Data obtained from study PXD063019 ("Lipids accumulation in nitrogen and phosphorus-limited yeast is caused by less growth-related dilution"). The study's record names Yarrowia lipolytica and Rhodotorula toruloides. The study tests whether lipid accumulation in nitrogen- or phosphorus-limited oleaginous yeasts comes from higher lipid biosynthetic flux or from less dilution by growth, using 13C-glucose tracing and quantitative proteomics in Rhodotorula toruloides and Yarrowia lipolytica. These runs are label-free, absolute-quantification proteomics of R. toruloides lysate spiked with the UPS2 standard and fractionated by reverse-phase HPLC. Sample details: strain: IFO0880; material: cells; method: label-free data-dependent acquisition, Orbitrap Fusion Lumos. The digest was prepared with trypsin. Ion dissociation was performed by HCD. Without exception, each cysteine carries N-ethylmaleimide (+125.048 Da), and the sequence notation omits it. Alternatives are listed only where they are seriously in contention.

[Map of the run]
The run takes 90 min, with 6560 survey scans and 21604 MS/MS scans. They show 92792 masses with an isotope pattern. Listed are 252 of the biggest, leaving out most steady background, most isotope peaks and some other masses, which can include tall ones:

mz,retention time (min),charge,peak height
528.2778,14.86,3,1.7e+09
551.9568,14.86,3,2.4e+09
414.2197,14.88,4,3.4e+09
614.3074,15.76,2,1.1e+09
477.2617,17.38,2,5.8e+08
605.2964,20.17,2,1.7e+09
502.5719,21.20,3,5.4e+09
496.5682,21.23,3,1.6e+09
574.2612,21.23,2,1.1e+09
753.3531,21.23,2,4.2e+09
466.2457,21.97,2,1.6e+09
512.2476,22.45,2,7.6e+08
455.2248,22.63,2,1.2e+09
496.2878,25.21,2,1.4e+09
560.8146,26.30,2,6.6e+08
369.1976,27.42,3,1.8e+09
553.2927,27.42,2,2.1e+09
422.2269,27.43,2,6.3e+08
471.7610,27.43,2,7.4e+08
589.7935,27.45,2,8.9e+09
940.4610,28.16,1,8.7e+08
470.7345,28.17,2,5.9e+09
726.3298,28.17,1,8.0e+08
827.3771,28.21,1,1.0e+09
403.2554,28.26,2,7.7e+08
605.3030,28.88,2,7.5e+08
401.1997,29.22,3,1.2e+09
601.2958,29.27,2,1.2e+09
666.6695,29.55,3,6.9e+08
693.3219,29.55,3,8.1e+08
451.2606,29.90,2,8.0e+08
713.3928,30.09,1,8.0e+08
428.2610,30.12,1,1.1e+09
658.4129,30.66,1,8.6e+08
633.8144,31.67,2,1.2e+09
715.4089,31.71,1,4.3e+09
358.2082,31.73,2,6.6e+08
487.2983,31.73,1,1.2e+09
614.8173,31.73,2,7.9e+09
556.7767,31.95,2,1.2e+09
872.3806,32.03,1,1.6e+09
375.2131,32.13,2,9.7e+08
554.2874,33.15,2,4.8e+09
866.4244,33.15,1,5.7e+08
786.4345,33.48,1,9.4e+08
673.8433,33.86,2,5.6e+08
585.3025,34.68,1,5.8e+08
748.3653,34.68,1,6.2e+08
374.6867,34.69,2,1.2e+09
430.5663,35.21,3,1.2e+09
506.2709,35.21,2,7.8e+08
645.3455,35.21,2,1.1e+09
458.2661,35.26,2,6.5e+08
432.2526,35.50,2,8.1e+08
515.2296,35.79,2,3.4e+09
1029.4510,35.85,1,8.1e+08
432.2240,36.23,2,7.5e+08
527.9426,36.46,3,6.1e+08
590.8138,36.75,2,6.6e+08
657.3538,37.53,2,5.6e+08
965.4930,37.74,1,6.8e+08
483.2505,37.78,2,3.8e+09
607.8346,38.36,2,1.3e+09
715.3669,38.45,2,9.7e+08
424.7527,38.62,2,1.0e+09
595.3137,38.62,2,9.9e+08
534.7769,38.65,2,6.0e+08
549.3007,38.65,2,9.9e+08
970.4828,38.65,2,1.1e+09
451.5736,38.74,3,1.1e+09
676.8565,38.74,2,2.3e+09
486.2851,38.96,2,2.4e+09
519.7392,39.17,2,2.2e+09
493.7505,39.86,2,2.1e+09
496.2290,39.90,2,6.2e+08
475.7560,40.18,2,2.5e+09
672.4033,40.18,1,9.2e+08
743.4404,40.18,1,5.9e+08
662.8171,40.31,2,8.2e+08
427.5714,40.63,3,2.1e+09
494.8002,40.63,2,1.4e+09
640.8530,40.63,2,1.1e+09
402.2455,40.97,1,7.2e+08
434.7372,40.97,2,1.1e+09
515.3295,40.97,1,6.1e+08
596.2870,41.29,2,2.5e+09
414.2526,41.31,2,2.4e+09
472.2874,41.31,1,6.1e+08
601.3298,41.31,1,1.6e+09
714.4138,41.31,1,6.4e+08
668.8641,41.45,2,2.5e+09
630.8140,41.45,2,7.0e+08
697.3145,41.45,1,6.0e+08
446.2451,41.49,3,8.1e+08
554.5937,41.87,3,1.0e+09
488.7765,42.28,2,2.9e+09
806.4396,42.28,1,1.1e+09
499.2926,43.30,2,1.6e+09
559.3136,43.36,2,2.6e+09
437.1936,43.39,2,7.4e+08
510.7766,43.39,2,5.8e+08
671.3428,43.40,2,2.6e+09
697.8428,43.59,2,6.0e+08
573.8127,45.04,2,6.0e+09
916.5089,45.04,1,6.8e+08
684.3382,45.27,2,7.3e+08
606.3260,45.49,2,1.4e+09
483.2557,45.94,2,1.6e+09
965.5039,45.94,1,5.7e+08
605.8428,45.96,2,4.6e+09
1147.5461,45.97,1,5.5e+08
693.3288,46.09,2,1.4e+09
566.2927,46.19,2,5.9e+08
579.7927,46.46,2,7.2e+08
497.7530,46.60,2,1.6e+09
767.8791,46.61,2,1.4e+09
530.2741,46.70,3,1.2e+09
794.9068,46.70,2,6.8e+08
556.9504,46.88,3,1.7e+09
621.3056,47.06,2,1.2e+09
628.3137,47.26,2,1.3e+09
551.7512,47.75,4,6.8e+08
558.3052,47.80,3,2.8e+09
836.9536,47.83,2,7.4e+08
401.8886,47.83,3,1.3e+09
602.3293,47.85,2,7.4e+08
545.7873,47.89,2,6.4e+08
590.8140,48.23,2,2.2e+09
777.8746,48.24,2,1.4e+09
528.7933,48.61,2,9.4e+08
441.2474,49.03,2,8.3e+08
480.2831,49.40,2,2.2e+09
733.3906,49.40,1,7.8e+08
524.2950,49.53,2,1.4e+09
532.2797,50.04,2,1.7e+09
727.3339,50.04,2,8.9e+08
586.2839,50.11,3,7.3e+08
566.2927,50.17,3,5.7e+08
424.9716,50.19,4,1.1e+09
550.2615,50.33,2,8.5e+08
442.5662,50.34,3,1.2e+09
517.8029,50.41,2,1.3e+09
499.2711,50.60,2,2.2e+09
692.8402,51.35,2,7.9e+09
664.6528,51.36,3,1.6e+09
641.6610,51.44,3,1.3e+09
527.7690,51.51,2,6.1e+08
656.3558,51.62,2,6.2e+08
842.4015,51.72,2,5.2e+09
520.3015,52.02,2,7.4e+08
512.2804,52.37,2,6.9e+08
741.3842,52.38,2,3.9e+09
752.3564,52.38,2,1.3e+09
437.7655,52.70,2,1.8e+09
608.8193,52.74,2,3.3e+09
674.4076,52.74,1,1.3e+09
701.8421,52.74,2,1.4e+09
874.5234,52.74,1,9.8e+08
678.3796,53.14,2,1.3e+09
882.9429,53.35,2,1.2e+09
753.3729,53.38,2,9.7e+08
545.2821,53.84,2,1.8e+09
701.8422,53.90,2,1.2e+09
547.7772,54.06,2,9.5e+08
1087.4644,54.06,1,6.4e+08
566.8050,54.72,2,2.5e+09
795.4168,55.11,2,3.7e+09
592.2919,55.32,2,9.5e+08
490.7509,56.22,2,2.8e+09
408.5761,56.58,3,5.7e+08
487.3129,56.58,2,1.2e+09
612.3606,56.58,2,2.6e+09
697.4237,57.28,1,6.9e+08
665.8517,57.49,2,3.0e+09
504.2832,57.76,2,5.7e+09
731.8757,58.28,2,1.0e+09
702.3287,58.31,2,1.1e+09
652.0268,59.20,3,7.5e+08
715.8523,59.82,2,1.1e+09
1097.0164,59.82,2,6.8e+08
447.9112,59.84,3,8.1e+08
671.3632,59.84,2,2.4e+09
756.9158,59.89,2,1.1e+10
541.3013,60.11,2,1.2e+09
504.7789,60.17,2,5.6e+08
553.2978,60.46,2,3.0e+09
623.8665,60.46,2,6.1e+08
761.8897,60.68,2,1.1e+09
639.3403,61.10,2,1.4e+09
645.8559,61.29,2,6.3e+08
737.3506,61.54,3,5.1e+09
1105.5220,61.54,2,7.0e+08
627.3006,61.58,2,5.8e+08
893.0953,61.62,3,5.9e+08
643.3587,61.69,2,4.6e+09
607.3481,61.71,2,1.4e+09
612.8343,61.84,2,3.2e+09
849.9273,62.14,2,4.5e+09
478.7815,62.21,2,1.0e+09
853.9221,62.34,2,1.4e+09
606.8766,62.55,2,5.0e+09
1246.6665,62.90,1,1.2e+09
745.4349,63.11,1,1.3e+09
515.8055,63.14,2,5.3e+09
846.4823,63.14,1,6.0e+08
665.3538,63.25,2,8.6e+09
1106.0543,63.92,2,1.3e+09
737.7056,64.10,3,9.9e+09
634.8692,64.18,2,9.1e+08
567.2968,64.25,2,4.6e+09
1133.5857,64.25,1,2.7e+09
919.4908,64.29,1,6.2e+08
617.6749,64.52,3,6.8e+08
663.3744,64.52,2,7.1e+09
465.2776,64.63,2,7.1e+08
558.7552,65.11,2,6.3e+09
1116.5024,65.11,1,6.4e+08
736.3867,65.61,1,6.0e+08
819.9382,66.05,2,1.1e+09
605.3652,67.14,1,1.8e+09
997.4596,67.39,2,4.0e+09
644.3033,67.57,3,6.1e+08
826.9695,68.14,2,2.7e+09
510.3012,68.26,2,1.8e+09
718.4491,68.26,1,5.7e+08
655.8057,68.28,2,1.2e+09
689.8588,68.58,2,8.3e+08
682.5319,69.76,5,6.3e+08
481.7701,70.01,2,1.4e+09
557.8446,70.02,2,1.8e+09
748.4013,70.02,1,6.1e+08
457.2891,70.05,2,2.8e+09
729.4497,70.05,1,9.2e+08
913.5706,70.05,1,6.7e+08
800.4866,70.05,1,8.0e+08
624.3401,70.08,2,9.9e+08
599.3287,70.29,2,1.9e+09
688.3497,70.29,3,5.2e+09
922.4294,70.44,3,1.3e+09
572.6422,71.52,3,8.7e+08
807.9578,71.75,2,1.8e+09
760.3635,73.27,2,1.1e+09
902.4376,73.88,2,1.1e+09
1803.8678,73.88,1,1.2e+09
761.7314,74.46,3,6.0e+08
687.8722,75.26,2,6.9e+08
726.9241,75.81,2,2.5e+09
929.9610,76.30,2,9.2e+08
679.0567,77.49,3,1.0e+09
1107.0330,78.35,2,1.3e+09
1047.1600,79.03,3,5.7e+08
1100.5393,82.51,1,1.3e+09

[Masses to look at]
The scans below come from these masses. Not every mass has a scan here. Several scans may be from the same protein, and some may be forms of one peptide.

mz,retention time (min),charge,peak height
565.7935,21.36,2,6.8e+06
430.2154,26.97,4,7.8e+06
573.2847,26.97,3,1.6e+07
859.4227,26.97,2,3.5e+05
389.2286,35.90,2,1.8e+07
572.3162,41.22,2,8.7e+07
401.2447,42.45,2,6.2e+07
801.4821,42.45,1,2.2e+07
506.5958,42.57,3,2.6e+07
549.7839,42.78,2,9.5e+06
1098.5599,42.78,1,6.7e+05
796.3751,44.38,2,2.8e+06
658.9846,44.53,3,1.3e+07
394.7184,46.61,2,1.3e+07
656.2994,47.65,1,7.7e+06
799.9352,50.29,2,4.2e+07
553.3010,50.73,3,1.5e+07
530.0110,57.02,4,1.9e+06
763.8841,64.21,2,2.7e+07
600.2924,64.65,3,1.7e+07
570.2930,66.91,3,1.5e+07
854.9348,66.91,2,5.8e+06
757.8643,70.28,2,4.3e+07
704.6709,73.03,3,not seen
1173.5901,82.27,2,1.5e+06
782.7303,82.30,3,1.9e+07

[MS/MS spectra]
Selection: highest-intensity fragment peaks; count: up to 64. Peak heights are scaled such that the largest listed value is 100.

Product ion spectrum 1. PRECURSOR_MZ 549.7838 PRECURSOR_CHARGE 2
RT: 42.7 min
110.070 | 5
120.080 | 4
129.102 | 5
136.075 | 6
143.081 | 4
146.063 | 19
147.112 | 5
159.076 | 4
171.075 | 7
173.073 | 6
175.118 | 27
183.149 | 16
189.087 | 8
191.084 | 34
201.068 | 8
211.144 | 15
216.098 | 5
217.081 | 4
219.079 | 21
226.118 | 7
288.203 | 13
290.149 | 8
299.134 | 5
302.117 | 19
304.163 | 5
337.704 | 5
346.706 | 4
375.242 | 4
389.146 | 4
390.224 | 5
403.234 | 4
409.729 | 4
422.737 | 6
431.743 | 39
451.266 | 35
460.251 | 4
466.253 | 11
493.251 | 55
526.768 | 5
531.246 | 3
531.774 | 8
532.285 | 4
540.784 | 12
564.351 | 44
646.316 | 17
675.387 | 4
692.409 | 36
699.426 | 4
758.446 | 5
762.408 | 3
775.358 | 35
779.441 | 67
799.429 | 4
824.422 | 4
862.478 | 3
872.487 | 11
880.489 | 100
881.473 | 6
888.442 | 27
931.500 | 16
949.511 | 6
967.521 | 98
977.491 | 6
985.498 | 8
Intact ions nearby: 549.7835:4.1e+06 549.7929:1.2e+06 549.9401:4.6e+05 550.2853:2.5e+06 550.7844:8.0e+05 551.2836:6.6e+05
What each peak is: y1 +R at 175.118 | y2 +I at 288.203 | y3 +Y at 451.266 | y4 +I at 564.351 | y5 +Q at 692.409 | y5 2+ at 346.706 | y6 +S at 779.441 | y6 2+ at 390.224 | y7 +T at 880.489 | y8 +S at 967.521 | b2 +MS at 219.079 | y5-NH3 at 675.387 | y6-NH3 at 762.408 | y7-H2O at 862.478 | y7-H2O 2+ at 431.743 | y8-H2O at 949.511 | b2-H2O at 201.068 | b3-H2O at 302.117 | b4-H2O at 389.146 | a2 at 191.084 | prec-H2O 2+ at 540.784 | int. ST-H2O at 171.075 | int. ST at 189.087 | int. SQ at 216.098 | immonium Y at 136.075
Assignment: MSTSQIYIR
Reliability: secure
Also possible: none
Source protein: Acyltransferase ChoActase/COT/CPT (FGENESH: predicted gene_10.16, A0A0K3CK59)
Probable co-eluting peptide: LPIEGEGIDR (2+, m/z 549.79): b2 at 211.144 | y4 at 460.251 | y6 at 646.316 | y7 at 775.358 | y8 at 888.442 | y9 at 985.498

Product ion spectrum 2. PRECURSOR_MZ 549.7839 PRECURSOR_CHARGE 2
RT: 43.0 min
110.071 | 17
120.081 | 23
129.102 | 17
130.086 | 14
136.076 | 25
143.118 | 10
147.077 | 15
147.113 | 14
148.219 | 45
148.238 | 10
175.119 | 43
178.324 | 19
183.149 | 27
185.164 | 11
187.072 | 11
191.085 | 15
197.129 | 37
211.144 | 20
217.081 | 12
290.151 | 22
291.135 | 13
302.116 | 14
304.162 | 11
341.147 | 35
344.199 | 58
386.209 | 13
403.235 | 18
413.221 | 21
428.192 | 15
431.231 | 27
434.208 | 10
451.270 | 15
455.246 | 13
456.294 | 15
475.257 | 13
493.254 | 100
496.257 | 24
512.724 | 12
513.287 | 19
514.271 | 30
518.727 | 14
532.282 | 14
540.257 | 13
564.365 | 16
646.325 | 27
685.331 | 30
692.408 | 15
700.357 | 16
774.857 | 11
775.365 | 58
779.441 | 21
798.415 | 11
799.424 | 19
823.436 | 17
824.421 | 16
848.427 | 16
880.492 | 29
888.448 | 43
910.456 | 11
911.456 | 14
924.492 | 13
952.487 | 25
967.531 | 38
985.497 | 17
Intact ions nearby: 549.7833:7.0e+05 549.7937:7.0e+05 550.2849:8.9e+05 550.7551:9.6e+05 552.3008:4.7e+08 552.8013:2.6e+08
The same precursor as scan 1 and at about the same time. Recurring here: that scan's y1, y3, y5, y6, y7 and y8.
What each peak is: y1 +R at 175.119 | y3 +YI at 451.270 | y5 +QI at 692.408 | y6 +S at 779.441 | y7 +T at 880.492 | y8 +S at 967.531 | y8-H2O 2+ at 475.257 | b3-H2O at 302.116 | a2 at 191.085 | immonium Y at 136.076
Assignment: MSTSQIYIR
Reliability: secure
Also possible: none
Source protein: Acyltransferase ChoActase/COT/CPT (FGENESH: predicted gene_10.16, A0A0K3CK59)

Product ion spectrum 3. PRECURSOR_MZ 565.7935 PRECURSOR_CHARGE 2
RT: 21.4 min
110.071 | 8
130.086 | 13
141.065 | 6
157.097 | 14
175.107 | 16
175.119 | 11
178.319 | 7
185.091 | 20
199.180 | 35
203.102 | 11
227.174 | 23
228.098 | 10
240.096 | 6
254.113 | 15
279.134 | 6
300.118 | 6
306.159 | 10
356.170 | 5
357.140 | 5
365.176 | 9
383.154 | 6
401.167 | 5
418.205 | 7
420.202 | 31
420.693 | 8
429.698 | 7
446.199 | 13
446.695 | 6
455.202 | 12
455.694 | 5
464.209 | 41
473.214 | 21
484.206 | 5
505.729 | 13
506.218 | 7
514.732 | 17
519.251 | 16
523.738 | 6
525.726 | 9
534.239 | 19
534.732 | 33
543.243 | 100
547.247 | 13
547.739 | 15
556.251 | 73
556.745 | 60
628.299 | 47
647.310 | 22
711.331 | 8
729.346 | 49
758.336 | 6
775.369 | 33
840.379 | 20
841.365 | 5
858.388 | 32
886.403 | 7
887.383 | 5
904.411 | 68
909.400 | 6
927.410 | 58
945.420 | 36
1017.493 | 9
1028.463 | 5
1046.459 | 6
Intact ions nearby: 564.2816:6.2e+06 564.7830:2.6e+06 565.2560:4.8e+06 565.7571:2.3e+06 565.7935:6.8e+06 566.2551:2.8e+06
What each peak is: y1 +R at 175.119 | y3 +NE at 418.205 | y4 +T at 519.251 | y5 +Q at 647.310 | y6 +Q at 775.369 | y7 +E at 904.411 | y8 +L at 1017.493 | b2 +LL at 227.174 | y6-NH3 at 758.336 | y7-H2O at 886.403 | y7-NH3 at 887.383 | a2 at 199.180
Assignment: LLEQQTNER
Reliability: secure
Also possible: none
Source protein: BY PROTMAP: gi|342319567|gb|EGU11514.1| Signal transducer [Rhodotorula glutinis ATCC 204091] (FGENESH: predicted gene_6.25, A0A0K3CF94)

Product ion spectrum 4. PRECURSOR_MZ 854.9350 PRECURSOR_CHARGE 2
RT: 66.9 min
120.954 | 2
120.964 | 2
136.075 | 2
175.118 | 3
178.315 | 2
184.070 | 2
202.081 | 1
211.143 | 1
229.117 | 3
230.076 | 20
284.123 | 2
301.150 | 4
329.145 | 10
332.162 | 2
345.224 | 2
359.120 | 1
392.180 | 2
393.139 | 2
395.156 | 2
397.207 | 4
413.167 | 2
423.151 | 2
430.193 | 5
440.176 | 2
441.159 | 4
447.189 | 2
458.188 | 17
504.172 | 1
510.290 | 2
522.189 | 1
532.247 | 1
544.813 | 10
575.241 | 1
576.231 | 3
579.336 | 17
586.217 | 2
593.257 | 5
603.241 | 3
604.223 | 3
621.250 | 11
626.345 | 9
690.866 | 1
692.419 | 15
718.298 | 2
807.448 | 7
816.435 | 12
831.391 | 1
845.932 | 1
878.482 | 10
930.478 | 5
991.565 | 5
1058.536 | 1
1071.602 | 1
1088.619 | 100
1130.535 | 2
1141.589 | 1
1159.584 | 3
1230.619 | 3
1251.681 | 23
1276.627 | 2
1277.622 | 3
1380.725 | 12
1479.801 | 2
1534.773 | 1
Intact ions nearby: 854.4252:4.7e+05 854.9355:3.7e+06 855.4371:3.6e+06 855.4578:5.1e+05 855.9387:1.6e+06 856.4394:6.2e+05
What each peak is: y1 +R at 175.118 | y3 +AV at 345.224 | y5 +PH at 579.336 | y6 +I at 692.419 | y7 +D at 807.448 | y8 +A at 878.482 | y9 +L at 991.565 | y10 +P at 1088.619 | y10 2+ at 544.813 | y11 +Y at 1251.681 | y11 2+ at 626.345 | y12 +E at 1380.725 | y12 2+ at 690.866 | y13 +V at 1479.801 | b2 +NN[+0.9840] at 230.076 | b3 +V at 329.145 | b4 +E at 458.188 | b5 +Y at 621.250 | b6 +P at 718.298 | b7 +L at 831.391 | b10 +ADI at 1130.535 | y10-NH3 at 1071.602 | b4-H2O at 440.176 | b4-NH3 at 441.159 | b5-H2O at 603.241 | b5-NH3 at 604.223 | a2 at 202.081 | a3 at 301.150 | a4 at 430.193 | a5 at 593.257 | prec-H2O 2+ at 845.932 | int. PL at 211.143 | int. VE at 229.117 | int. VEY at 392.180 | int. PLAD at 397.207 | int. PLADI at 510.290 | immonium Y at 136.075
Assignment: NN[+0.9840]VEYPLADIPHAVR
Reliability: uncertain
Also possible: N[+0.9840]NVEYPLADIPHAVR (outside chance)
The fragments leave the site open.
Source protein: Copper radical oxidase (FGENESH: predicted gene_8.361, A0A0K3CJF1)

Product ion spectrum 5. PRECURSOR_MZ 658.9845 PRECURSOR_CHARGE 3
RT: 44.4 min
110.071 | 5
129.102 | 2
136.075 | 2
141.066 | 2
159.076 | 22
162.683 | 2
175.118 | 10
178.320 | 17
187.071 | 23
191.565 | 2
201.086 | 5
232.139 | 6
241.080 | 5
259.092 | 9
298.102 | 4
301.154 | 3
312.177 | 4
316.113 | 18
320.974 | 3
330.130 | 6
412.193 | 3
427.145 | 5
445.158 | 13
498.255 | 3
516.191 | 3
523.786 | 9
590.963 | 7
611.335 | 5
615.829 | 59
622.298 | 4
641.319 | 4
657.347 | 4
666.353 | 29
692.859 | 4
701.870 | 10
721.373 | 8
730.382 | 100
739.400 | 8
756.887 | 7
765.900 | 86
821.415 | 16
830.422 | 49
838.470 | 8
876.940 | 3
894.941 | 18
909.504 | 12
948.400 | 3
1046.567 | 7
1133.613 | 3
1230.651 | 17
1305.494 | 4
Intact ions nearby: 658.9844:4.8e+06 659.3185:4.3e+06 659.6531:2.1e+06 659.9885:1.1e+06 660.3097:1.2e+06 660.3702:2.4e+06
What each peak is: y1 +R at 175.118 | y2 +H at 312.177 | y3 +W at 498.255 | y4 +L at 611.335 | y5 +Q at 739.400 | y6 +V at 838.470 | y7 +A at 909.504 | y8 +H at 1046.567 | y8 2+ at 523.786 | y10 +PS at 1230.651 | y10 2+ at 615.829 | y11 2+ +T at 666.353 | y12 2+ +A at 701.870 | y13 2+ +G at 730.382 | y14 2+ +A at 765.900 | y15 2+ +E at 830.422 | y16 2+ +E at 894.941 | b2 +DA at 187.071 | b3 +E at 316.113 | b4 +E at 445.158 | b5 +A at 516.191 | y11-H2O 2+ at 657.347 | y12-H2O 2+ at 692.859 | y13-H2O 2+ at 721.373 | y14-H2O 2+ at 756.887 | y15-H2O 2+ at 821.415 | b3-H2O at 298.102 | b4-H2O at 427.145 | a2 at 159.076 | int. AE at 201.086 | int. EE-H2O at 241.080 | int. EE at 259.092 | int. AEE at 330.130 | immonium H at 110.071
Assignment: DAEEAGATPSHAVQLWHR
Reliability: secure
Also possible: none
Source protein: Pol II transcription elongation factor (AAT19DRAFT_14716, A0A2T0A8N5)

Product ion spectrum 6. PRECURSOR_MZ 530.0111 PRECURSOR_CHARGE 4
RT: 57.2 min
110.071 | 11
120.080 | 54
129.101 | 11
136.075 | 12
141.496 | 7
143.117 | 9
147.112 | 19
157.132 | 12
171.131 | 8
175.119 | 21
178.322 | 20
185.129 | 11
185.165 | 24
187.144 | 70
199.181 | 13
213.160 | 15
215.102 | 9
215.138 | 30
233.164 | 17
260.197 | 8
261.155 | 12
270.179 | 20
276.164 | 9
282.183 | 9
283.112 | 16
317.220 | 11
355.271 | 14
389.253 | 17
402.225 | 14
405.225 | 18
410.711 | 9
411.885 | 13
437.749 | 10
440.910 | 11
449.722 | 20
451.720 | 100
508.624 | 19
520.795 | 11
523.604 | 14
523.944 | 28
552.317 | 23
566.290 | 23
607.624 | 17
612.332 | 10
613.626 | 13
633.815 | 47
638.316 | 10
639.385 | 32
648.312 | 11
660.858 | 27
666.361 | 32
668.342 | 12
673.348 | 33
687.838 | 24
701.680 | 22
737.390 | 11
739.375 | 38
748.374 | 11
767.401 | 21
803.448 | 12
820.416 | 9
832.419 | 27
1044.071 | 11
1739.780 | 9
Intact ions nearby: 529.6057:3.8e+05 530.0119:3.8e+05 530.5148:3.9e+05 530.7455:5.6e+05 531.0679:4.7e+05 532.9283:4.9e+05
What each peak is: no ion series assigned
Assignment: unknown

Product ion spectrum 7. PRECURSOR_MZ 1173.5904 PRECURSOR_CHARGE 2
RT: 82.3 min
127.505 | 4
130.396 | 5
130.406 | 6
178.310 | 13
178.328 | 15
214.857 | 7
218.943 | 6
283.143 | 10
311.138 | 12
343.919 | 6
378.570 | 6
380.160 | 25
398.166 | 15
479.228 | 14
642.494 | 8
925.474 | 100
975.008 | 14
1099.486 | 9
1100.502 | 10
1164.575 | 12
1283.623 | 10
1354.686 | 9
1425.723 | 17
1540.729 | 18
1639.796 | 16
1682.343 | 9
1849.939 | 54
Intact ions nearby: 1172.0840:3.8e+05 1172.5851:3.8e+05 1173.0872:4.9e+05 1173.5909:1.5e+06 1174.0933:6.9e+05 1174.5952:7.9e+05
What each peak is: y11 at 1283.623 | y12 +A at 1354.686 | y13 +A at 1425.723 | y14 +D at 1540.729 | y15 +V at 1639.796 | y17 +PI at 1849.939 | y17 2+ at 925.474 | y18 2+ +V at 975.008 | b2 +FY at 311.138 | b3 +S at 398.166 | b3-H2O at 380.160 | b4-H2O at 479.228 | a2 at 283.143 | prec-H2O 2+ at 1164.575
Assignment: FYSVPIVDAAGQEFSVEGFRK
Reliability: probable
Also possible: none
Source protein: Acyltransferase ChoActase/COT/CPT (FGENESH: predicted gene_10.16, A0A0K3CK59)

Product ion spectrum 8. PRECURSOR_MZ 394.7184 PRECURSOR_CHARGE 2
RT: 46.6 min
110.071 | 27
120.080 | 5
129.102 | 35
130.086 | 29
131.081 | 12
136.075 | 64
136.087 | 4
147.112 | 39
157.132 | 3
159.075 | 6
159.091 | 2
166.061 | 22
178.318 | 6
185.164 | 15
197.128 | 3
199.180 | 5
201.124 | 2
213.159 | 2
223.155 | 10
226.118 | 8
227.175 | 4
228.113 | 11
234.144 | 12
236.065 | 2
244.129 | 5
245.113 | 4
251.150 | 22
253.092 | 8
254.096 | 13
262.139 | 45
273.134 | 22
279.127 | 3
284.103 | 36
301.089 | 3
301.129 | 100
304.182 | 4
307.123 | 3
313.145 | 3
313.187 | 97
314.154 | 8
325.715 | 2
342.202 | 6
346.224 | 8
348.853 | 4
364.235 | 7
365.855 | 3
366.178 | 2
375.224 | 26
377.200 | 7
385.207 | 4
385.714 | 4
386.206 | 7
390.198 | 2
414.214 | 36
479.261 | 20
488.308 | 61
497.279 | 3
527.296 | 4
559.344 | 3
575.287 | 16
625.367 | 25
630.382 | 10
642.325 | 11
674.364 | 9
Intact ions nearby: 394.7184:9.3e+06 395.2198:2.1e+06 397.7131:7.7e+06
What each peak is: y1 +K at 147.112 | y2 +D at 262.139 | y3 +L at 375.224 | y4 +L at 488.308 | b3 +WGG at 301.129 | b4 +L at 414.214 | b5 +L at 527.296 | b6 +D at 642.325 | y1-H2O at 129.102 | y1-NH3 at 130.086 | y2-H2O at 244.129 | y2-NH3 at 245.113 | a3 at 273.134 | prec-H2O 2+ at 385.714 | prec-NH3 2+ at 386.206 | int. LLD at 342.202 | immonium W at 159.091
Assignment: WGGLLDK
Reliability: favoured
Also possible: none
Source protein: RHTO0S10e03246g1_1 (RHTO0S_10e03246g, A0A061B512), if the peptide is right

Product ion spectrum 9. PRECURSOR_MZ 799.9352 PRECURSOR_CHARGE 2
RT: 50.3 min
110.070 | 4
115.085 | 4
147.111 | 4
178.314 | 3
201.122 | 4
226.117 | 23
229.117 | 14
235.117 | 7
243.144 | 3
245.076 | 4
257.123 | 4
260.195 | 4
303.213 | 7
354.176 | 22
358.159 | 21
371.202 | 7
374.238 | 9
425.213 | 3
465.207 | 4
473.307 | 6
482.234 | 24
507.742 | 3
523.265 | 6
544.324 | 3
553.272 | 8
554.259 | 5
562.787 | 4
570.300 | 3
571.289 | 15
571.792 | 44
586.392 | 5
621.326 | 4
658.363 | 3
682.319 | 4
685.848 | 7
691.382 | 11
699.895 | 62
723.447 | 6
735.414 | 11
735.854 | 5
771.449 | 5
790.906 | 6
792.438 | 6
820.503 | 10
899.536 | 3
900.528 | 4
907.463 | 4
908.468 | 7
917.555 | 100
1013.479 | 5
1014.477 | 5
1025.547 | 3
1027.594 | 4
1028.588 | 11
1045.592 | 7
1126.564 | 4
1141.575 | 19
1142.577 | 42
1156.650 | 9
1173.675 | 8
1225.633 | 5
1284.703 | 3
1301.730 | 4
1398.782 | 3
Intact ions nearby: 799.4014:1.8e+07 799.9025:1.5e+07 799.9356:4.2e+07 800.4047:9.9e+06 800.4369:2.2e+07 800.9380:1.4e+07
What each peak is: y1 +K at 147.111 | y2 +L at 260.195 | y3 +N at 374.238 | y4 +V at 473.307 | y5 +L at 586.392 | y6 +H at 723.447 | y7 +P at 820.503 | y8 +P at 917.555 | y10 +QQ at 1173.675 | y11 +Q at 1301.730 | y12 +P at 1398.782 | y12 2+ at 699.895 | y13 2+ +A at 735.414 | b5 at 554.259 | b6 +Q at 682.319 | b9 +PPH at 1013.479 | b10 +L at 1126.564 | b11 +V at 1225.633 | y8-NH3 at 900.528 | y9-NH3 at 1028.588 | y10-NH3 at 1156.650 | y11-NH3 at 1284.703 | y12-NH3 2+ at 691.382 | int. PQ at 226.117 | int. PH at 235.117 | int. QQ at 257.123 | int. PQQ at 354.176 | int. APQQ at 425.213 | int. PQQQ at 482.234 | int. PPHLV at 544.324 | int. PPHLVN at 658.363 | immonium H at 110.070 | b9 M+1 at 1014.477
Assignment: [+42.0106]-SAPQQQPPHLVNLK
Reliability: secure
Also possible: none
Source protein: DUF974-domain-containing protein (FGENESH: predicted gene_4.192, A0A0K3CDD3)

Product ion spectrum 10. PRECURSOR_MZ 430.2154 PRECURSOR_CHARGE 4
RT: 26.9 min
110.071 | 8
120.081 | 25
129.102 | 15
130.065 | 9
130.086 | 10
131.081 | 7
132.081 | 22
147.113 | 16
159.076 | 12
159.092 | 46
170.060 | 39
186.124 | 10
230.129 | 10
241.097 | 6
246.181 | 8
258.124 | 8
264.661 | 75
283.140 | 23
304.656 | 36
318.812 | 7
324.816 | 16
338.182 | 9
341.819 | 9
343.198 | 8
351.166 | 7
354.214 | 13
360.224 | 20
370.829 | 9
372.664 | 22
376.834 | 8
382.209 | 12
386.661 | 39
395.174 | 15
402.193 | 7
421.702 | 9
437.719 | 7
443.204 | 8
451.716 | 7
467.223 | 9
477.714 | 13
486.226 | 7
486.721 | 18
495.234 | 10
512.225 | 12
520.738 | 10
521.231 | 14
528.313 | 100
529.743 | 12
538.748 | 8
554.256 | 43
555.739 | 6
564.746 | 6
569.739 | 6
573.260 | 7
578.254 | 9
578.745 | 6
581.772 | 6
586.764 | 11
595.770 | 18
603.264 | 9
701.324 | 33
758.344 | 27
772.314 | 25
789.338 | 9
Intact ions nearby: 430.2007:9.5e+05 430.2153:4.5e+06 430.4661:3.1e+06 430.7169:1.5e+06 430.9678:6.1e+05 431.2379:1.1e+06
What each peak is: y1 +K at 147.113 | y2 +V at 246.181 | y3 +N at 360.224 | y5 +PA at 528.313 | y5 2+ at 264.661 | b2 +WA at 258.124 | b7 at 789.338 | b7 2+ at 395.174 | b8 2+ +L at 451.716 | b9 2+ +S at 495.234 | b10 2+ +S at 538.748 | b11 2+ +N at 595.770 | y1-H2O at 129.102 | y1-NH3 at 130.086 | y3-NH3 at 343.198 | b9-H2O 2+ at 486.226 | b10-H2O 2+ at 529.743 | b11-H2O 2+ at 586.764 | a2 at 230.129 | int. NPA at 283.140 | int. PANV at 382.209 | immonium H at 110.071 | immonium W at 159.092
Assignment: WAEAHGHLSSNPANVK
Reliability: secure
Also possible: none
Source protein: Acyltransferase ChoActase/COT/CPT (FGENESH: predicted gene_10.16, A0A0K3CK59)
Probable co-eluting peptide: TGFSEYR (2+, m/z 430.20): b2 at 159.076 | y2 at 338.182 | y3 at 467.223 | y4 at 554.256 | y5 at 701.324 | y6 at 758.344

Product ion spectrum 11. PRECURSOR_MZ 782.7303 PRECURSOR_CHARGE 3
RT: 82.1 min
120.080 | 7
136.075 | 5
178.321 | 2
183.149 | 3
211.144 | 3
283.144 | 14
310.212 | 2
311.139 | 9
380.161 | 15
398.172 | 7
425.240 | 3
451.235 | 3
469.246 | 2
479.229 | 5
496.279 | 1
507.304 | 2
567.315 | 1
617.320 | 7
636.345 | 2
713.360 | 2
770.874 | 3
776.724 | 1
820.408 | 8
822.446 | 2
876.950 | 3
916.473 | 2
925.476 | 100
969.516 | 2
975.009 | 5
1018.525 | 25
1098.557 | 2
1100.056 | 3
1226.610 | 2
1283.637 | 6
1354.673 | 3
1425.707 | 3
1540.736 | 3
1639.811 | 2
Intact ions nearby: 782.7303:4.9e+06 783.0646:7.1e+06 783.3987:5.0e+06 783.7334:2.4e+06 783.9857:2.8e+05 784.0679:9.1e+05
Same neutral mass as scan 7, in a different charge state and at about the same time. Recurring here: scan 7's b3, y11, y12, y13, y14, y15, y17 2+ and y18 2+.
What each peak is: y4 at 507.304 | y5 +E at 636.345 | y7 +SV at 822.446 | y8 +F at 969.516 | y9 +E at 1098.557 | y10 +Q at 1226.610 | y11 +G at 1283.637 | y12 +A at 1354.673 | y13 +A at 1425.707 | y13 2+ at 713.360 | y14 +D at 1540.736 | y14 2+ at 770.874 | y15 +V at 1639.811 | y15 2+ at 820.408 | y16 2+ +I at 876.950 | y17 2+ +P at 925.476 | y18 2+ +V at 975.009 | y19 2+ +S at 1018.525 | y20 2+ +Y at 1100.056 | b2 +FY at 311.139 | b3 +S at 398.172 | y17-H2O 2+ at 916.473 | b3-H2O at 380.161 | b4-H2O at 479.229 | a2 at 283.144 | prec-H2O 3+ at 776.724 | int. PI-CO at 183.149 | int. PI at 211.144 | int. VPI at 310.212 | int. PIVD at 425.240 | int. PIVDA at 496.279 | int. PIVDAA at 567.315 | immonium F at 120.080 | immonium Y at 136.075
Assignment: FYSVPIVDAAGQEFSVEGFRK
Reliability: secure
Also possible: none
Source protein: Acyltransferase ChoActase/COT/CPT (FGENESH: predicted gene_10.16, A0A0K3CK59)

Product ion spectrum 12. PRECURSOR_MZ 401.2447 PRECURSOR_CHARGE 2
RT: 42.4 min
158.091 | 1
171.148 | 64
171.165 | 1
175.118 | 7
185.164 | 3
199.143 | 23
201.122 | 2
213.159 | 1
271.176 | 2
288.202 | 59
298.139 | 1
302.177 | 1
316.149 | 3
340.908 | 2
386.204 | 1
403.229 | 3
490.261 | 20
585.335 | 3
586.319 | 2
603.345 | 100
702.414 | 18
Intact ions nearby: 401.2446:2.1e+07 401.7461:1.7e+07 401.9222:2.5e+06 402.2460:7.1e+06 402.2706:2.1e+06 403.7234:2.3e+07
What each peak is: y1 +R at 175.118 | y2 +L at 288.202 | y3 +D at 403.229 | y4 +S at 490.261 | y5 +L at 603.345 | y5 2+ at 302.177 | y6 +V at 702.414 | b2 +VV at 199.143 | y1-NH3 at 158.091 | y2-NH3 at 271.176 | y3-NH3 at 386.204 | y5-H2O at 585.335 | y5-NH3 at 586.319 | a2 at 171.148 | int. VL-CO at 185.164 | int. LS at 201.122 | int. VL at 213.159 | int. LSD-H2O at 298.139 | int. LSD at 316.149
Assignment: VVLSDLR
Reliability: secure
Also possible: none
Source protein: Short-chain dehydrogenase/reductase SDR family protein (FGENESH: predicted gene_1.637, A0A0K3CCB9)

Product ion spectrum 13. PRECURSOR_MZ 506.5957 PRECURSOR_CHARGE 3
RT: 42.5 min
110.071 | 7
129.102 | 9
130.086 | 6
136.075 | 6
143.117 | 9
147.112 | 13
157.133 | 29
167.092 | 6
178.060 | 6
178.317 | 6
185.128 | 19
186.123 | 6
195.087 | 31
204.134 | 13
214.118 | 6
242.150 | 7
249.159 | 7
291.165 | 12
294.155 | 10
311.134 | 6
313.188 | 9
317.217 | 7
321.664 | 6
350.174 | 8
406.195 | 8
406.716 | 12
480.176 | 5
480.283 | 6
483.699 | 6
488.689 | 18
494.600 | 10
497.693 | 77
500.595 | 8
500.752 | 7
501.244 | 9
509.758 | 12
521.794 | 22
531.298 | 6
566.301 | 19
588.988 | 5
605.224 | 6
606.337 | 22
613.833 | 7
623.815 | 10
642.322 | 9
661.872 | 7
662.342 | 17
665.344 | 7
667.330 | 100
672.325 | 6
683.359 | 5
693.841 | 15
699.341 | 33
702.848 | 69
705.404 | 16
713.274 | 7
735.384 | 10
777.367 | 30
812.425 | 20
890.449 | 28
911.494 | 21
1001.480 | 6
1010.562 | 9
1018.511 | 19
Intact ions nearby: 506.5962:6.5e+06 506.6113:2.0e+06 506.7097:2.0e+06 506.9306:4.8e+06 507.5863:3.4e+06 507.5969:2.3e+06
What each peak is: y1 +K at 147.112 | y4 +NNR at 531.298 | y5 +M at 662.342 | y6 +D at 777.367 | y7 +L at 890.449 | y8 +Q at 1018.511 | y8 2+ at 509.758 | y9 2+ +I at 566.301 | y10 2+ +D at 623.815 | y11 2+ +S at 667.330 | y12 2+ +A at 702.848 | b2 +LA at 185.128 | y1-H2O at 129.102 | y1-NH3 at 130.086 | y8-NH3 at 1001.480 | y8-H2O 2+ at 500.752 | y8-NH3 2+ at 501.244 | y12-H2O 2+ at 693.841 | a2 at 157.133 | prec-H2O 3+ at 500.595 | int. IQ at 242.150
Assignment: LASDIQLDMNNRK
Reliability: secure
Also possible: none
Source protein: Mitochondrion protein (Rt10032_c02g1224, A0A511KA00)
Probable co-eluting peptide: GHVNVVVIGHVDSGK (3+, m/z 506.28): b2 at 195.087 | y2 at 204.134 | y3 at 291.165 | b3 at 294.155 | y4 at 406.195 | b6 at 606.337 | y6 at 642.322 | y7 at 699.341 | b7 at 705.404 | y8 at 812.425 | y9 at 911.494 | y10 at 1010.562

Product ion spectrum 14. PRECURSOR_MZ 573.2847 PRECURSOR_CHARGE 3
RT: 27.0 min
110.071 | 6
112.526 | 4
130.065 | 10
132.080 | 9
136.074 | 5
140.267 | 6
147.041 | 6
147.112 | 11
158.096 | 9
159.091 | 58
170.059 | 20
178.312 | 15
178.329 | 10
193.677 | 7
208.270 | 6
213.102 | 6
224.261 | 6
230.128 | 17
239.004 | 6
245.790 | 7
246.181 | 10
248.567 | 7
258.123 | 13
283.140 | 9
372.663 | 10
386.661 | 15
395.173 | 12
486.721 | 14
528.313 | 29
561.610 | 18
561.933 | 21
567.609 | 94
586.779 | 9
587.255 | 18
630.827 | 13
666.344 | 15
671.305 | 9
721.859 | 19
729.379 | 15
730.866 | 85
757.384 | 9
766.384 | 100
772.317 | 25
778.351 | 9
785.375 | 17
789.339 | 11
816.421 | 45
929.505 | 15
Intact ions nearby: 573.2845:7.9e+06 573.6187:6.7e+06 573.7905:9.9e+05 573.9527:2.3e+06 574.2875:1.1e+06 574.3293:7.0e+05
Same neutral mass as scan 10, at another charge and at about the same time. Shared peaks include that scan's b2, b7, b7 2+, y1, y2 and y5.
What each peak is: y1 +K at 147.112 | y2 +V at 246.181 | y5 +PAN at 528.313 | y7 +SN at 729.379 | y8 +S at 816.421 | y9 +L at 929.505 | y12 2+ +HGH at 630.827 | y13 2+ +A at 666.344 | y14 2+ +E at 730.866 | y15 2+ +A at 766.384 | b2 +WA at 258.123 | b7 at 789.339 | b7 2+ at 395.173 | y14-H2O 2+ at 721.859 | y15-H2O 2+ at 757.384 | b11-NH3 2+ at 587.255 | b13-NH3 2+ at 671.305 | a2 at 230.128 | prec-NH3 3+ at 567.609 | int. NPA at 283.140 | immonium H at 110.071 | immonium W at 159.091
Assignment: WAEAHGHLSSNPANVK
Reliability: secure
Also possible: none
Source protein: Acyltransferase ChoActase/COT/CPT (FGENESH: predicted gene_10.16, A0A0K3CK59)

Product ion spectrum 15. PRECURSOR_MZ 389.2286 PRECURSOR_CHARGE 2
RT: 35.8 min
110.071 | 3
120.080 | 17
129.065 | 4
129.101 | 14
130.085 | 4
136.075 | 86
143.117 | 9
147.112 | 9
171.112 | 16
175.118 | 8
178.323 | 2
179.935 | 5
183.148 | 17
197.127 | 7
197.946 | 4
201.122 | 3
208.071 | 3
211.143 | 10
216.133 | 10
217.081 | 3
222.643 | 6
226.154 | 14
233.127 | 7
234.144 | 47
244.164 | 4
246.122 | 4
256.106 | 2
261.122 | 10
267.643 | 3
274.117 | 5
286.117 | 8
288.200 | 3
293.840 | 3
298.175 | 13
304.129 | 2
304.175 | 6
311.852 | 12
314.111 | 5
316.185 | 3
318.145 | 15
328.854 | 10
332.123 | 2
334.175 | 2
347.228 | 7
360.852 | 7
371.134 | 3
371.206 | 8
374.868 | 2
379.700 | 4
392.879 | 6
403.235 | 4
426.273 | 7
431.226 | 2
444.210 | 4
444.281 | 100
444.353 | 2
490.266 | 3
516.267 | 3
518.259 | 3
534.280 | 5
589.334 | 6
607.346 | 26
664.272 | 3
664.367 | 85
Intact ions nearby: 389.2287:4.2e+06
What each peak is: y1 +K at 147.112 | y2 +S at 234.144 | y3 +I at 347.228 | y4 +P at 444.281 | y4 2+ at 222.643 | y5 +Y at 607.346 | y5 2+ at 304.175 | y6 +G at 664.367 | b2 +LG at 171.112 | b3 +Y at 334.175 | b4 +P at 431.226 | y1-H2O at 129.101 | y1-NH3 at 130.085 | y2-H2O at 216.133 | y4-H2O at 426.273 | y5-H2O at 589.334 | a2 at 143.117 | a4 at 403.235 | int. PI-CO at 183.148 | int. IS at 201.122 | int. PI at 211.143 | int. YP-CO at 233.127 | int. YP at 261.122 | int. PIS at 298.175 | int. GYP at 318.145 | immonium Y at 136.075
Assignment: LGYPISK
Reliability: probable
Also possible: none
Source protein: Long-chain-alcohol oxidase (FGENESH: predicted gene_12.167, A0A0K3CSI3)

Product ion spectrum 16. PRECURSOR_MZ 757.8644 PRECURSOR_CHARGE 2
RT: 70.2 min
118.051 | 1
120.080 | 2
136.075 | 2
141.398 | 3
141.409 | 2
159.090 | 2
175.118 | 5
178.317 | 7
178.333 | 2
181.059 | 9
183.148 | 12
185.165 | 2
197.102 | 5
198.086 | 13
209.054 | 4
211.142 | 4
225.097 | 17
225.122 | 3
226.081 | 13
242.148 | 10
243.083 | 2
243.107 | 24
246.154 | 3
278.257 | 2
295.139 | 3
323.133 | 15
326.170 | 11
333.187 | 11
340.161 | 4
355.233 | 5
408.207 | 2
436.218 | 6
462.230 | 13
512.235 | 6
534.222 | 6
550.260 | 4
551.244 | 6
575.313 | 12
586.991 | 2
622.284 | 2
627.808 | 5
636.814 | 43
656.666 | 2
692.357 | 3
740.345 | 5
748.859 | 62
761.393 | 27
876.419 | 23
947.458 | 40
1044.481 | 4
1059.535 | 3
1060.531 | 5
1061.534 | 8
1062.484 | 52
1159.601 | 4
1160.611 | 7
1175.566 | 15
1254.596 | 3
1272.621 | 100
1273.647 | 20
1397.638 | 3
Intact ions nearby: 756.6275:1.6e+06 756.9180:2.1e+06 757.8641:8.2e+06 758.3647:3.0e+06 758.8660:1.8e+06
What each peak is: y1 +R at 175.118 | y2 +A at 246.154 | y3 +S at 333.187 | y4 +E at 462.230 | y5 +L at 575.313 | y6 +W at 761.393 | y7 +D at 876.419 | y8 +A at 947.458 | y9 +D at 1062.484 | y10 +L at 1175.566 | y11 +P at 1272.621 | y11 2+ at 636.814 | b2 +QN at 243.107 | b3 +P at 340.161 | y9-H2O at 1044.481 | y11-H2O at 1254.596 | y11-H2O 2+ at 627.808 | b2-H2O at 225.097 | b2-NH3 at 226.081 | b3-NH3 at 323.133 | b4-NH3 at 436.218 | b5-H2O at 550.260 | b5-NH3 at 551.244 | b6-NH3 at 622.284 | prec-H2O 2+ at 748.859 | int. PL-CO at 183.148 | int. PL at 211.142 | int. PLD at 326.170 | int. PLDAD at 512.235 | immonium W at 159.090
Assignment: QNPLDADWLESAR
Reliability: secure
Also possible: none
Source protein: Pol II transcription elongation factor (AAT19DRAFT_14716, A0A2T0A8N5)

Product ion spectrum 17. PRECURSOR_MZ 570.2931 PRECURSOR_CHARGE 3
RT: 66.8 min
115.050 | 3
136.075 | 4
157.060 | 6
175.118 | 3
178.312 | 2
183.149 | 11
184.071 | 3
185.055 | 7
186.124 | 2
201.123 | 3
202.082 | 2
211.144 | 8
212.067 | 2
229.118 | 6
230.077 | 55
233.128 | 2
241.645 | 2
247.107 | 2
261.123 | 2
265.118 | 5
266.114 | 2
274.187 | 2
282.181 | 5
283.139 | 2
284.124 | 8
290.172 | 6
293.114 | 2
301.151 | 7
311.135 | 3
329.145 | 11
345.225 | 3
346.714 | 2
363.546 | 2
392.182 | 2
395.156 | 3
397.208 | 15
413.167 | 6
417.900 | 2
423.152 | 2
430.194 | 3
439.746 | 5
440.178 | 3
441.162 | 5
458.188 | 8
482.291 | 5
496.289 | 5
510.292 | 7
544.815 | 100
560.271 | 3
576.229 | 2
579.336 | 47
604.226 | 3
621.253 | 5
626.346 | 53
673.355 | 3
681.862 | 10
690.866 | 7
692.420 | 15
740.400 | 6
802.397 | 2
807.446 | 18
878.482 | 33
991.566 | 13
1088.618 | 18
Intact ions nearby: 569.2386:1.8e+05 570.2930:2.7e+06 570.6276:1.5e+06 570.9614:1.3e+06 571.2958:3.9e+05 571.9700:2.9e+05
What each peak is: y1 +R at 175.118 | y2 +V at 274.187 | y3 +A at 345.225 | y4 2+ +H at 241.645 | y5 +P at 579.336 | y5 2+ at 290.172 | y6 +I at 692.420 | y6 2+ at 346.714 | y7 +D at 807.446 | y8 +A at 878.482 | y8 2+ at 439.746 | y9 +L at 991.566 | y9 2+ at 496.289 | y10 +P at 1088.618 | y10 2+ at 544.815 | y11 2+ +Y at 626.346 | y12 2+ +E at 690.866 | y13 2+ +V at 740.400 | b2 +NN[+0.9840] at 230.077 | b3 +V at 329.145 | b4 +E at 458.188 | b5 +Y at 621.253 | y12-H2O 2+ at 681.862 | b2-H2O at 212.067 | b3-H2O at 311.135 | b4-H2O at 440.178 | b4-NH3 at 441.162 | b5-NH3 at 604.226 | a2 at 202.082 | a3 at 301.151 | a4 at 430.194 | int. PL-CO at 183.149 | int. VE-CO at 201.123 | int. PL at 211.144 | int. VE at 229.118 | int. YP-CO at 233.128 | int. YP at 261.123 | int. EY-CO at 265.118 | int. PLA at 282.181 | int. EY at 293.114 | int. VEY at 392.182 | int. PLAD at 397.208 | int. PLADI at 510.292 | immonium Y at 136.075
Assignment: NN[+0.9840]VEYPLADIPHAVR
Reliability: favoured
Also possible: N[+0.9840]NVEYPLADIPHAVR (outside chance)
The fragments leave the site open.
Source protein: Copper radical oxidase (FGENESH: predicted gene_8.361, A0A0K3CJF1)

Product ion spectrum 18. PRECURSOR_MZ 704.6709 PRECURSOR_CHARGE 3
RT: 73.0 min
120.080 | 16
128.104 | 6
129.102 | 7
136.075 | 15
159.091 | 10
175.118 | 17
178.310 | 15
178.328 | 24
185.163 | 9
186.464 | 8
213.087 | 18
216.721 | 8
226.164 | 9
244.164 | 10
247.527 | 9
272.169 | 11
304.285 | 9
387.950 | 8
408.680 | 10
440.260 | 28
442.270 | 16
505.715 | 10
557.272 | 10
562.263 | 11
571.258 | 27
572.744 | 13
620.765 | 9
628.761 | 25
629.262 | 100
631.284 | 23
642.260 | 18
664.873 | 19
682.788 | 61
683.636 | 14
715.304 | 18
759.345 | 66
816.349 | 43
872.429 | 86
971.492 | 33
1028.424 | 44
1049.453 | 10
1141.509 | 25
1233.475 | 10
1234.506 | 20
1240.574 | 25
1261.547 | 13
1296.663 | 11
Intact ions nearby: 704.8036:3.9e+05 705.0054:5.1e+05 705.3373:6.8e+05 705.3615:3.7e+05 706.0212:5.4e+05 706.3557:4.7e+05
What each peak is: y1 +R at 175.118 | y4 +DCL at 631.284 | y5 +Q at 759.345 | y6 +I at 872.429 | y7 +V at 971.492 | y10 +PDL at 1296.663 | b7 at 715.304 | b8 +T at 816.349 | b8 2+ at 408.680 | b10 +PD at 1028.424 | b11 +L at 1141.509 | b11 2+ at 571.258 | b12 +V at 1240.574 | b10-H2O 2+ at 505.715 | int. PD at 213.087
Assignment: REGEGADTPDLVIQDCLR
Reliability: probable
Also possible: none
Source protein: Uncharacterized protein (Rt10032_c01g0487, A0A511K809)

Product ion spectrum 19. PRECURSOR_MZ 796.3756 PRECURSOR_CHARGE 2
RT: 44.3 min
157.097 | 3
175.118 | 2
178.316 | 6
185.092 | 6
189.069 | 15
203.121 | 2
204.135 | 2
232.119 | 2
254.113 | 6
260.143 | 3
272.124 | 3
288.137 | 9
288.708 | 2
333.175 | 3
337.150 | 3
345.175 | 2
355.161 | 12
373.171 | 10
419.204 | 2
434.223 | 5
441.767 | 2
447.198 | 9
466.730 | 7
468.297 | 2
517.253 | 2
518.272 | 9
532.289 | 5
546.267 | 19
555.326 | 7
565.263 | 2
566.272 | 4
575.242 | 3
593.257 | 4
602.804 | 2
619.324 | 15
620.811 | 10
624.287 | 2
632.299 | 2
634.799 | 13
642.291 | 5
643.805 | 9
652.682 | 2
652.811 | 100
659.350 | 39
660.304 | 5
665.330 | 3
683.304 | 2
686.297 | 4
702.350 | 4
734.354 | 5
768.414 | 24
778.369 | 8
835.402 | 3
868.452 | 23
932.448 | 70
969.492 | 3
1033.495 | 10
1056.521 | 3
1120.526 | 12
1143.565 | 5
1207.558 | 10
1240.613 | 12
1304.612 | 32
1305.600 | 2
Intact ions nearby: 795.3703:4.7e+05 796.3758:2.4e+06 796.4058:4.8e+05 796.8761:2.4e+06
What each peak is: y1 +R at 175.118 | y4 +PM[+15.9949]L at 532.289 | y5 +S at 619.324 | y6 +D at 734.354 | y7 +T at 835.402 | y8 +P at 932.448 | y8 2+ at 466.730 | y9 +T at 1033.495 | y9 2+ at 517.253 | y10 +S at 1120.526 | y11 +S at 1207.558 | y12 +P at 1304.612 | y12 2+ at 652.811 | y13 2+ +V at 702.350 | b2 +MG at 189.069 | b3 +V at 288.137 | b7 at 660.304 | y5-CH4SO at 555.326 | y8-CH4SO at 868.452 | y9-CH4SO at 969.492 | y11-CH4SO at 1143.565 | y12-CH4SO at 1240.613 | y12-CH4SO 2+ at 620.811 | y12-H2O 2+ at 643.805 | b7-H2O at 642.291 | a3 at 260.143 | int. GV at 157.097 | int. PS at 185.092 | int. PSS-H2O at 254.113 | int. PSS at 272.124 | int. PSST at 373.171
Assignment: MGVPSSTPTDSPM[+15.9949]LR
Reliability: secure
Also possible: none
Source protein: Acyltransferase ChoActase/COT/CPT (FGENESH: predicted gene_10.16, A0A0K3CK59)

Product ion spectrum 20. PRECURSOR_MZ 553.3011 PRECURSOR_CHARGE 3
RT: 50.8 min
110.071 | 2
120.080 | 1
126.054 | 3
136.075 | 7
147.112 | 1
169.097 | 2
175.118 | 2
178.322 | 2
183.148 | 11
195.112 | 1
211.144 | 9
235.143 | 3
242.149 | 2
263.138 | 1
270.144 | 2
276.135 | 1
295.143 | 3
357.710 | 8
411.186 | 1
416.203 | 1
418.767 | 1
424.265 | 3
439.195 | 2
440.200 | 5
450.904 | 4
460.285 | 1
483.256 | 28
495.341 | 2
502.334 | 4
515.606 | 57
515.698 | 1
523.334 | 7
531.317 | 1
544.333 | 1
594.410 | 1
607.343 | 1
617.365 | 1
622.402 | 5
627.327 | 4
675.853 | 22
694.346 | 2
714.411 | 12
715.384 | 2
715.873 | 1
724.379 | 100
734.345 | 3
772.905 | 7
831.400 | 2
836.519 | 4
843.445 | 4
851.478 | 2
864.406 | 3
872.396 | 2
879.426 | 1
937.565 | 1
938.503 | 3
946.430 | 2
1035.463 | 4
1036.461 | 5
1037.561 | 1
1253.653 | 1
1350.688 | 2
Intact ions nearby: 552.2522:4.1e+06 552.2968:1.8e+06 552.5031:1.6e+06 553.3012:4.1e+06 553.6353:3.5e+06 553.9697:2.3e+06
What each peak is: y1 +R at 175.118 | y4 +LLT at 502.334 | y5 +D at 617.365 | y6 +P at 714.411 | y6 2+ at 357.710 | y7 +H at 851.478 | y8 +S at 938.503 | y9 +V at 1037.561 | y11 +SE at 1253.653 | y11 2+ at 627.327 | y12 +P at 1350.688 | y12 2+ at 675.853 | y12 3+ at 450.904 | y13 2+ +P at 724.379 | y13 3+ at 483.256 | y14 2+ +P at 772.905 | y14 3+ at 515.606 | b2 +IP at 211.144 | a2 at 183.148 | int. PP at 195.112 | int. PPSE at 411.186 | immonium H at 110.071
Assignment: IPPPSEVSHPDLLTR
Reliability: secure
Also possible: none
Source protein: BY PROTMAP: gi|472581766|gb|EMS19481.1| Rho GTPase-activating protein [Rhodosporidium toruloides NP11] gi|647402502|emb|CDR48735.1| RHTO0S20e00232g1_1 [Rhodosporidium toruloides] (FGENESH: predicted gene_15.6, A0A0K3CMI6)

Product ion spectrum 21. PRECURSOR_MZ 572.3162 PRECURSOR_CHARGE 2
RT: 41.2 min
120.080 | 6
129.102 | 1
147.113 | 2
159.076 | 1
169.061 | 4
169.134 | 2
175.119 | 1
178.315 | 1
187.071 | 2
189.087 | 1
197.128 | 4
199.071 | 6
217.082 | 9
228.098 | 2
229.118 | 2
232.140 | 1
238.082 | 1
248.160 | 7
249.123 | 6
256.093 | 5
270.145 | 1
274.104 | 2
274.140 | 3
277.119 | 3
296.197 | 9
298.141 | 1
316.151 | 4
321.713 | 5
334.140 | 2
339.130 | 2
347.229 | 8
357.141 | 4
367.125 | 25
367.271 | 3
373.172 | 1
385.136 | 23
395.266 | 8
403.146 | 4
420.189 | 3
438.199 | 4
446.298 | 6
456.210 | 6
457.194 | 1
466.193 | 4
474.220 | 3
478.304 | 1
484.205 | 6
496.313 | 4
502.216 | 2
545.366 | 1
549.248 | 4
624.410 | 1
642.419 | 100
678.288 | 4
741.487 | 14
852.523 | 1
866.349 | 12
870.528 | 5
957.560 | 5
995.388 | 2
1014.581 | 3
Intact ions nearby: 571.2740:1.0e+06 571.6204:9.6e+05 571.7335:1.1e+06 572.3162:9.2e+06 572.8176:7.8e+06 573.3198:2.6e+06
What each peak is: y1 +K at 147.113 | y2 +T at 248.160 | y3 +V at 347.229 | y4 +V at 446.298 | y5 +V at 545.366 | y6 +P at 642.419 | y6 2+ at 321.713 | y7 +V at 741.487 | y8 +E at 870.528 | y9 +S at 957.560 | y10 +G at 1014.581 | b2 +EG at 187.071 | b3 +S at 274.104 | b4 +E at 403.146 | b5 +V at 502.216 | y1-H2O at 129.102 | y6-H2O at 624.410 | y8-H2O at 852.523 | b2-H2O at 169.061 | b3-H2O at 256.093 | b4-H2O at 385.136 | b5-H2O at 484.205 | a2 at 159.076 | a5 at 474.220 | int. VP-CO at 169.134 | int. SE-CO at 189.087 | int. VP at 197.128 | int. SE-H2O at 199.071 | int. SE at 217.082 | int. EV at 229.118 | int. VPV at 296.197 | int. SEV-H2O at 298.141 | int. SEV at 316.151 | int. GSEV at 373.172 | int. VPVV at 395.266 | int. PVVVT at 496.313
Assignment: EGSEVPVVVTK
Reliability: secure
Also possible: none
Source protein: BY PROTMAP: gi|342319567|gb|EGU11514.1| Signal transducer [Rhodotorula glutinis ATCC 204091] (FGENESH: predicted gene_6.25, A0A0K3CF94)
Probable co-eluting peptide: FEGMEGMEGR (2+, m/z 571.73): y1 at 175.119 | y2 at 232.140 | b2 at 277.119 | b3 at 334.140 | y5 at 549.248 | y6 at 678.288 | y8 at 866.349 | y9 at 995.388

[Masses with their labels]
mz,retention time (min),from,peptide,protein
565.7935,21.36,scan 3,LLEQQTNER,BY PROTMAP: gi|342319567|gb|EGU11514.1| Signal transducer [Rhodotorula glutinis ATCC 204091] (A0A0K3CF94)
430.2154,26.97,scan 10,WAEAHGHLSSNPANVK,Acyltransferase ChoActase/COT/CPT (A0A0K3CK59)
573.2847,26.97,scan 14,WAEAHGHLSSNPANVK,Acyltransferase ChoActase/COT/CPT (A0A0K3CK59)
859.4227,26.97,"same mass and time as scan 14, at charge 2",WAEAHGHLSSNPANVK,Acyltransferase ChoActase/COT/CPT (A0A0K3CK59)
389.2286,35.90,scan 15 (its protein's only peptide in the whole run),LGYPISK,Long-chain-alcohol oxidase (A0A0K3CSI3) (rests on one peptide)
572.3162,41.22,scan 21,EGSEVPVVVTK,BY PROTMAP: gi|342319567|gb|EGU11514.1| Signal transducer [Rhodotorula glutinis ATCC 204091] (A0A0K3CF94)
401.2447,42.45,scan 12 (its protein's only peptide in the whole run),VVLSDLR,Short-chain dehydrogenase/reductase SDR family protein (A0A0K3CCB9) (rests on one peptide)
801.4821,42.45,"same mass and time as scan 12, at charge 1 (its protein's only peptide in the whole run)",VVLSDLR,Short-chain dehydrogenase/reductase SDR family protein (A0A0K3CCB9) (rests on one peptide)
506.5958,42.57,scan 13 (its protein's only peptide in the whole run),LASDIQLDMNNRK,Mitochondrion protein (A0A511KA00) (rests on one peptide)
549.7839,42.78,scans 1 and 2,MSTSQIYIR,Acyltransferase ChoActase/COT/CPT (A0A0K3CK59)
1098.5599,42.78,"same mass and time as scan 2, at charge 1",MSTSQIYIR,Acyltransferase ChoActase/COT/CPT (A0A0K3CK59)
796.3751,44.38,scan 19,MGVPSSTPTDSPM[+15.9949]LR,Acyltransferase ChoActase/COT/CPT (A0A0K3CK59)
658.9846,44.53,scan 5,DAEEAGATPSHAVQLWHR,Pol II transcription elongation factor (A0A2T0A8N5)
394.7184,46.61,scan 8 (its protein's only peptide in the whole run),WGGLLDK (uncertain),"RHTO0S10e03246g1_1 (A0A061B512), if the peptide is right (rests on one peptide)"
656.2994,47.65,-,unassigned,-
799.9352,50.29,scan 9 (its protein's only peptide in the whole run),[+42.0106]-SAPQQQPPHLVNLK,DUF974-domain-containing protein (A0A0K3CDD3) (rests on one peptide)
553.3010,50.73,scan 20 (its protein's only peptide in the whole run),IPPPSEVSHPDLLTR,BY PROTMAP: gi|472581766|gb|EMS19481.1| Rho GTPase-activating protein [Rhodosporidium toruloides NP11] gi|647402502|emb|CDR48735.1| RHTO0S20e00232g1_1 [Rhodosporidium toruloides] (A0A0K3CMI6) (rests on one peptide)
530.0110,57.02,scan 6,unassigned,-
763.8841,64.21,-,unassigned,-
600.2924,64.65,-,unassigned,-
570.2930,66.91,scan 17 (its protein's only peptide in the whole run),NN[+0.9840]VEYPLADIPHAVR (site uncertain),Copper radical oxidase (A0A0K3CJF1) (rests on one peptide)
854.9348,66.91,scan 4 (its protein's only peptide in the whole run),NN[+0.9840]VEYPLADIPHAVR (site uncertain),Copper radical oxidase (A0A0K3CJF1) (rests on one peptide)
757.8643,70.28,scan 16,QNPLDADWLESAR,Pol II transcription elongation factor (A0A2T0A8N5)
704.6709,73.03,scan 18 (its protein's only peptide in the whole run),REGEGADTPDLVIQDCLR,Uncharacterized protein (A0A511K809) (rests on one peptide)
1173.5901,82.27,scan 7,FYSVPIVDAAGQEFSVEGFRK,Acyltransferase ChoActase/COT/CPT (A0A0K3CK59)
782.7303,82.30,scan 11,FYSVPIVDAAGQEFSVEGFRK,Acyltransferase ChoActase/COT/CPT (A0A0K3CK59)

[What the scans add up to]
- Scans 1, 2, 7, 10, 11, 14 and 19: 4 peptides of Acyltransferase ChoActase/COT/CPT (FGENESH: predicted gene_10.16, A0A0K3CK59). These scans cover residues 55-69, 264-284, 314-329 and 616-624 of its 693 residues.
- Scans 3 and 21: 2 peptides of BY PROTMAP: gi|342319567|gb|EGU11514.1| Signal transducer [Rhodotorula glutinis ATCC 204091] (FGENESH: predicted gene_6.25, A0A0K3CF94). These scans cover residues 180-188 and 1572-1582 of its 1758 residues.
- Scans 5 and 16: 2 peptides of Pol II transcription elongation factor (AAT19DRAFT_14716, A0A2T0A8N5). These scans cover residues 218-230 and 368-385 of its 1414 residues.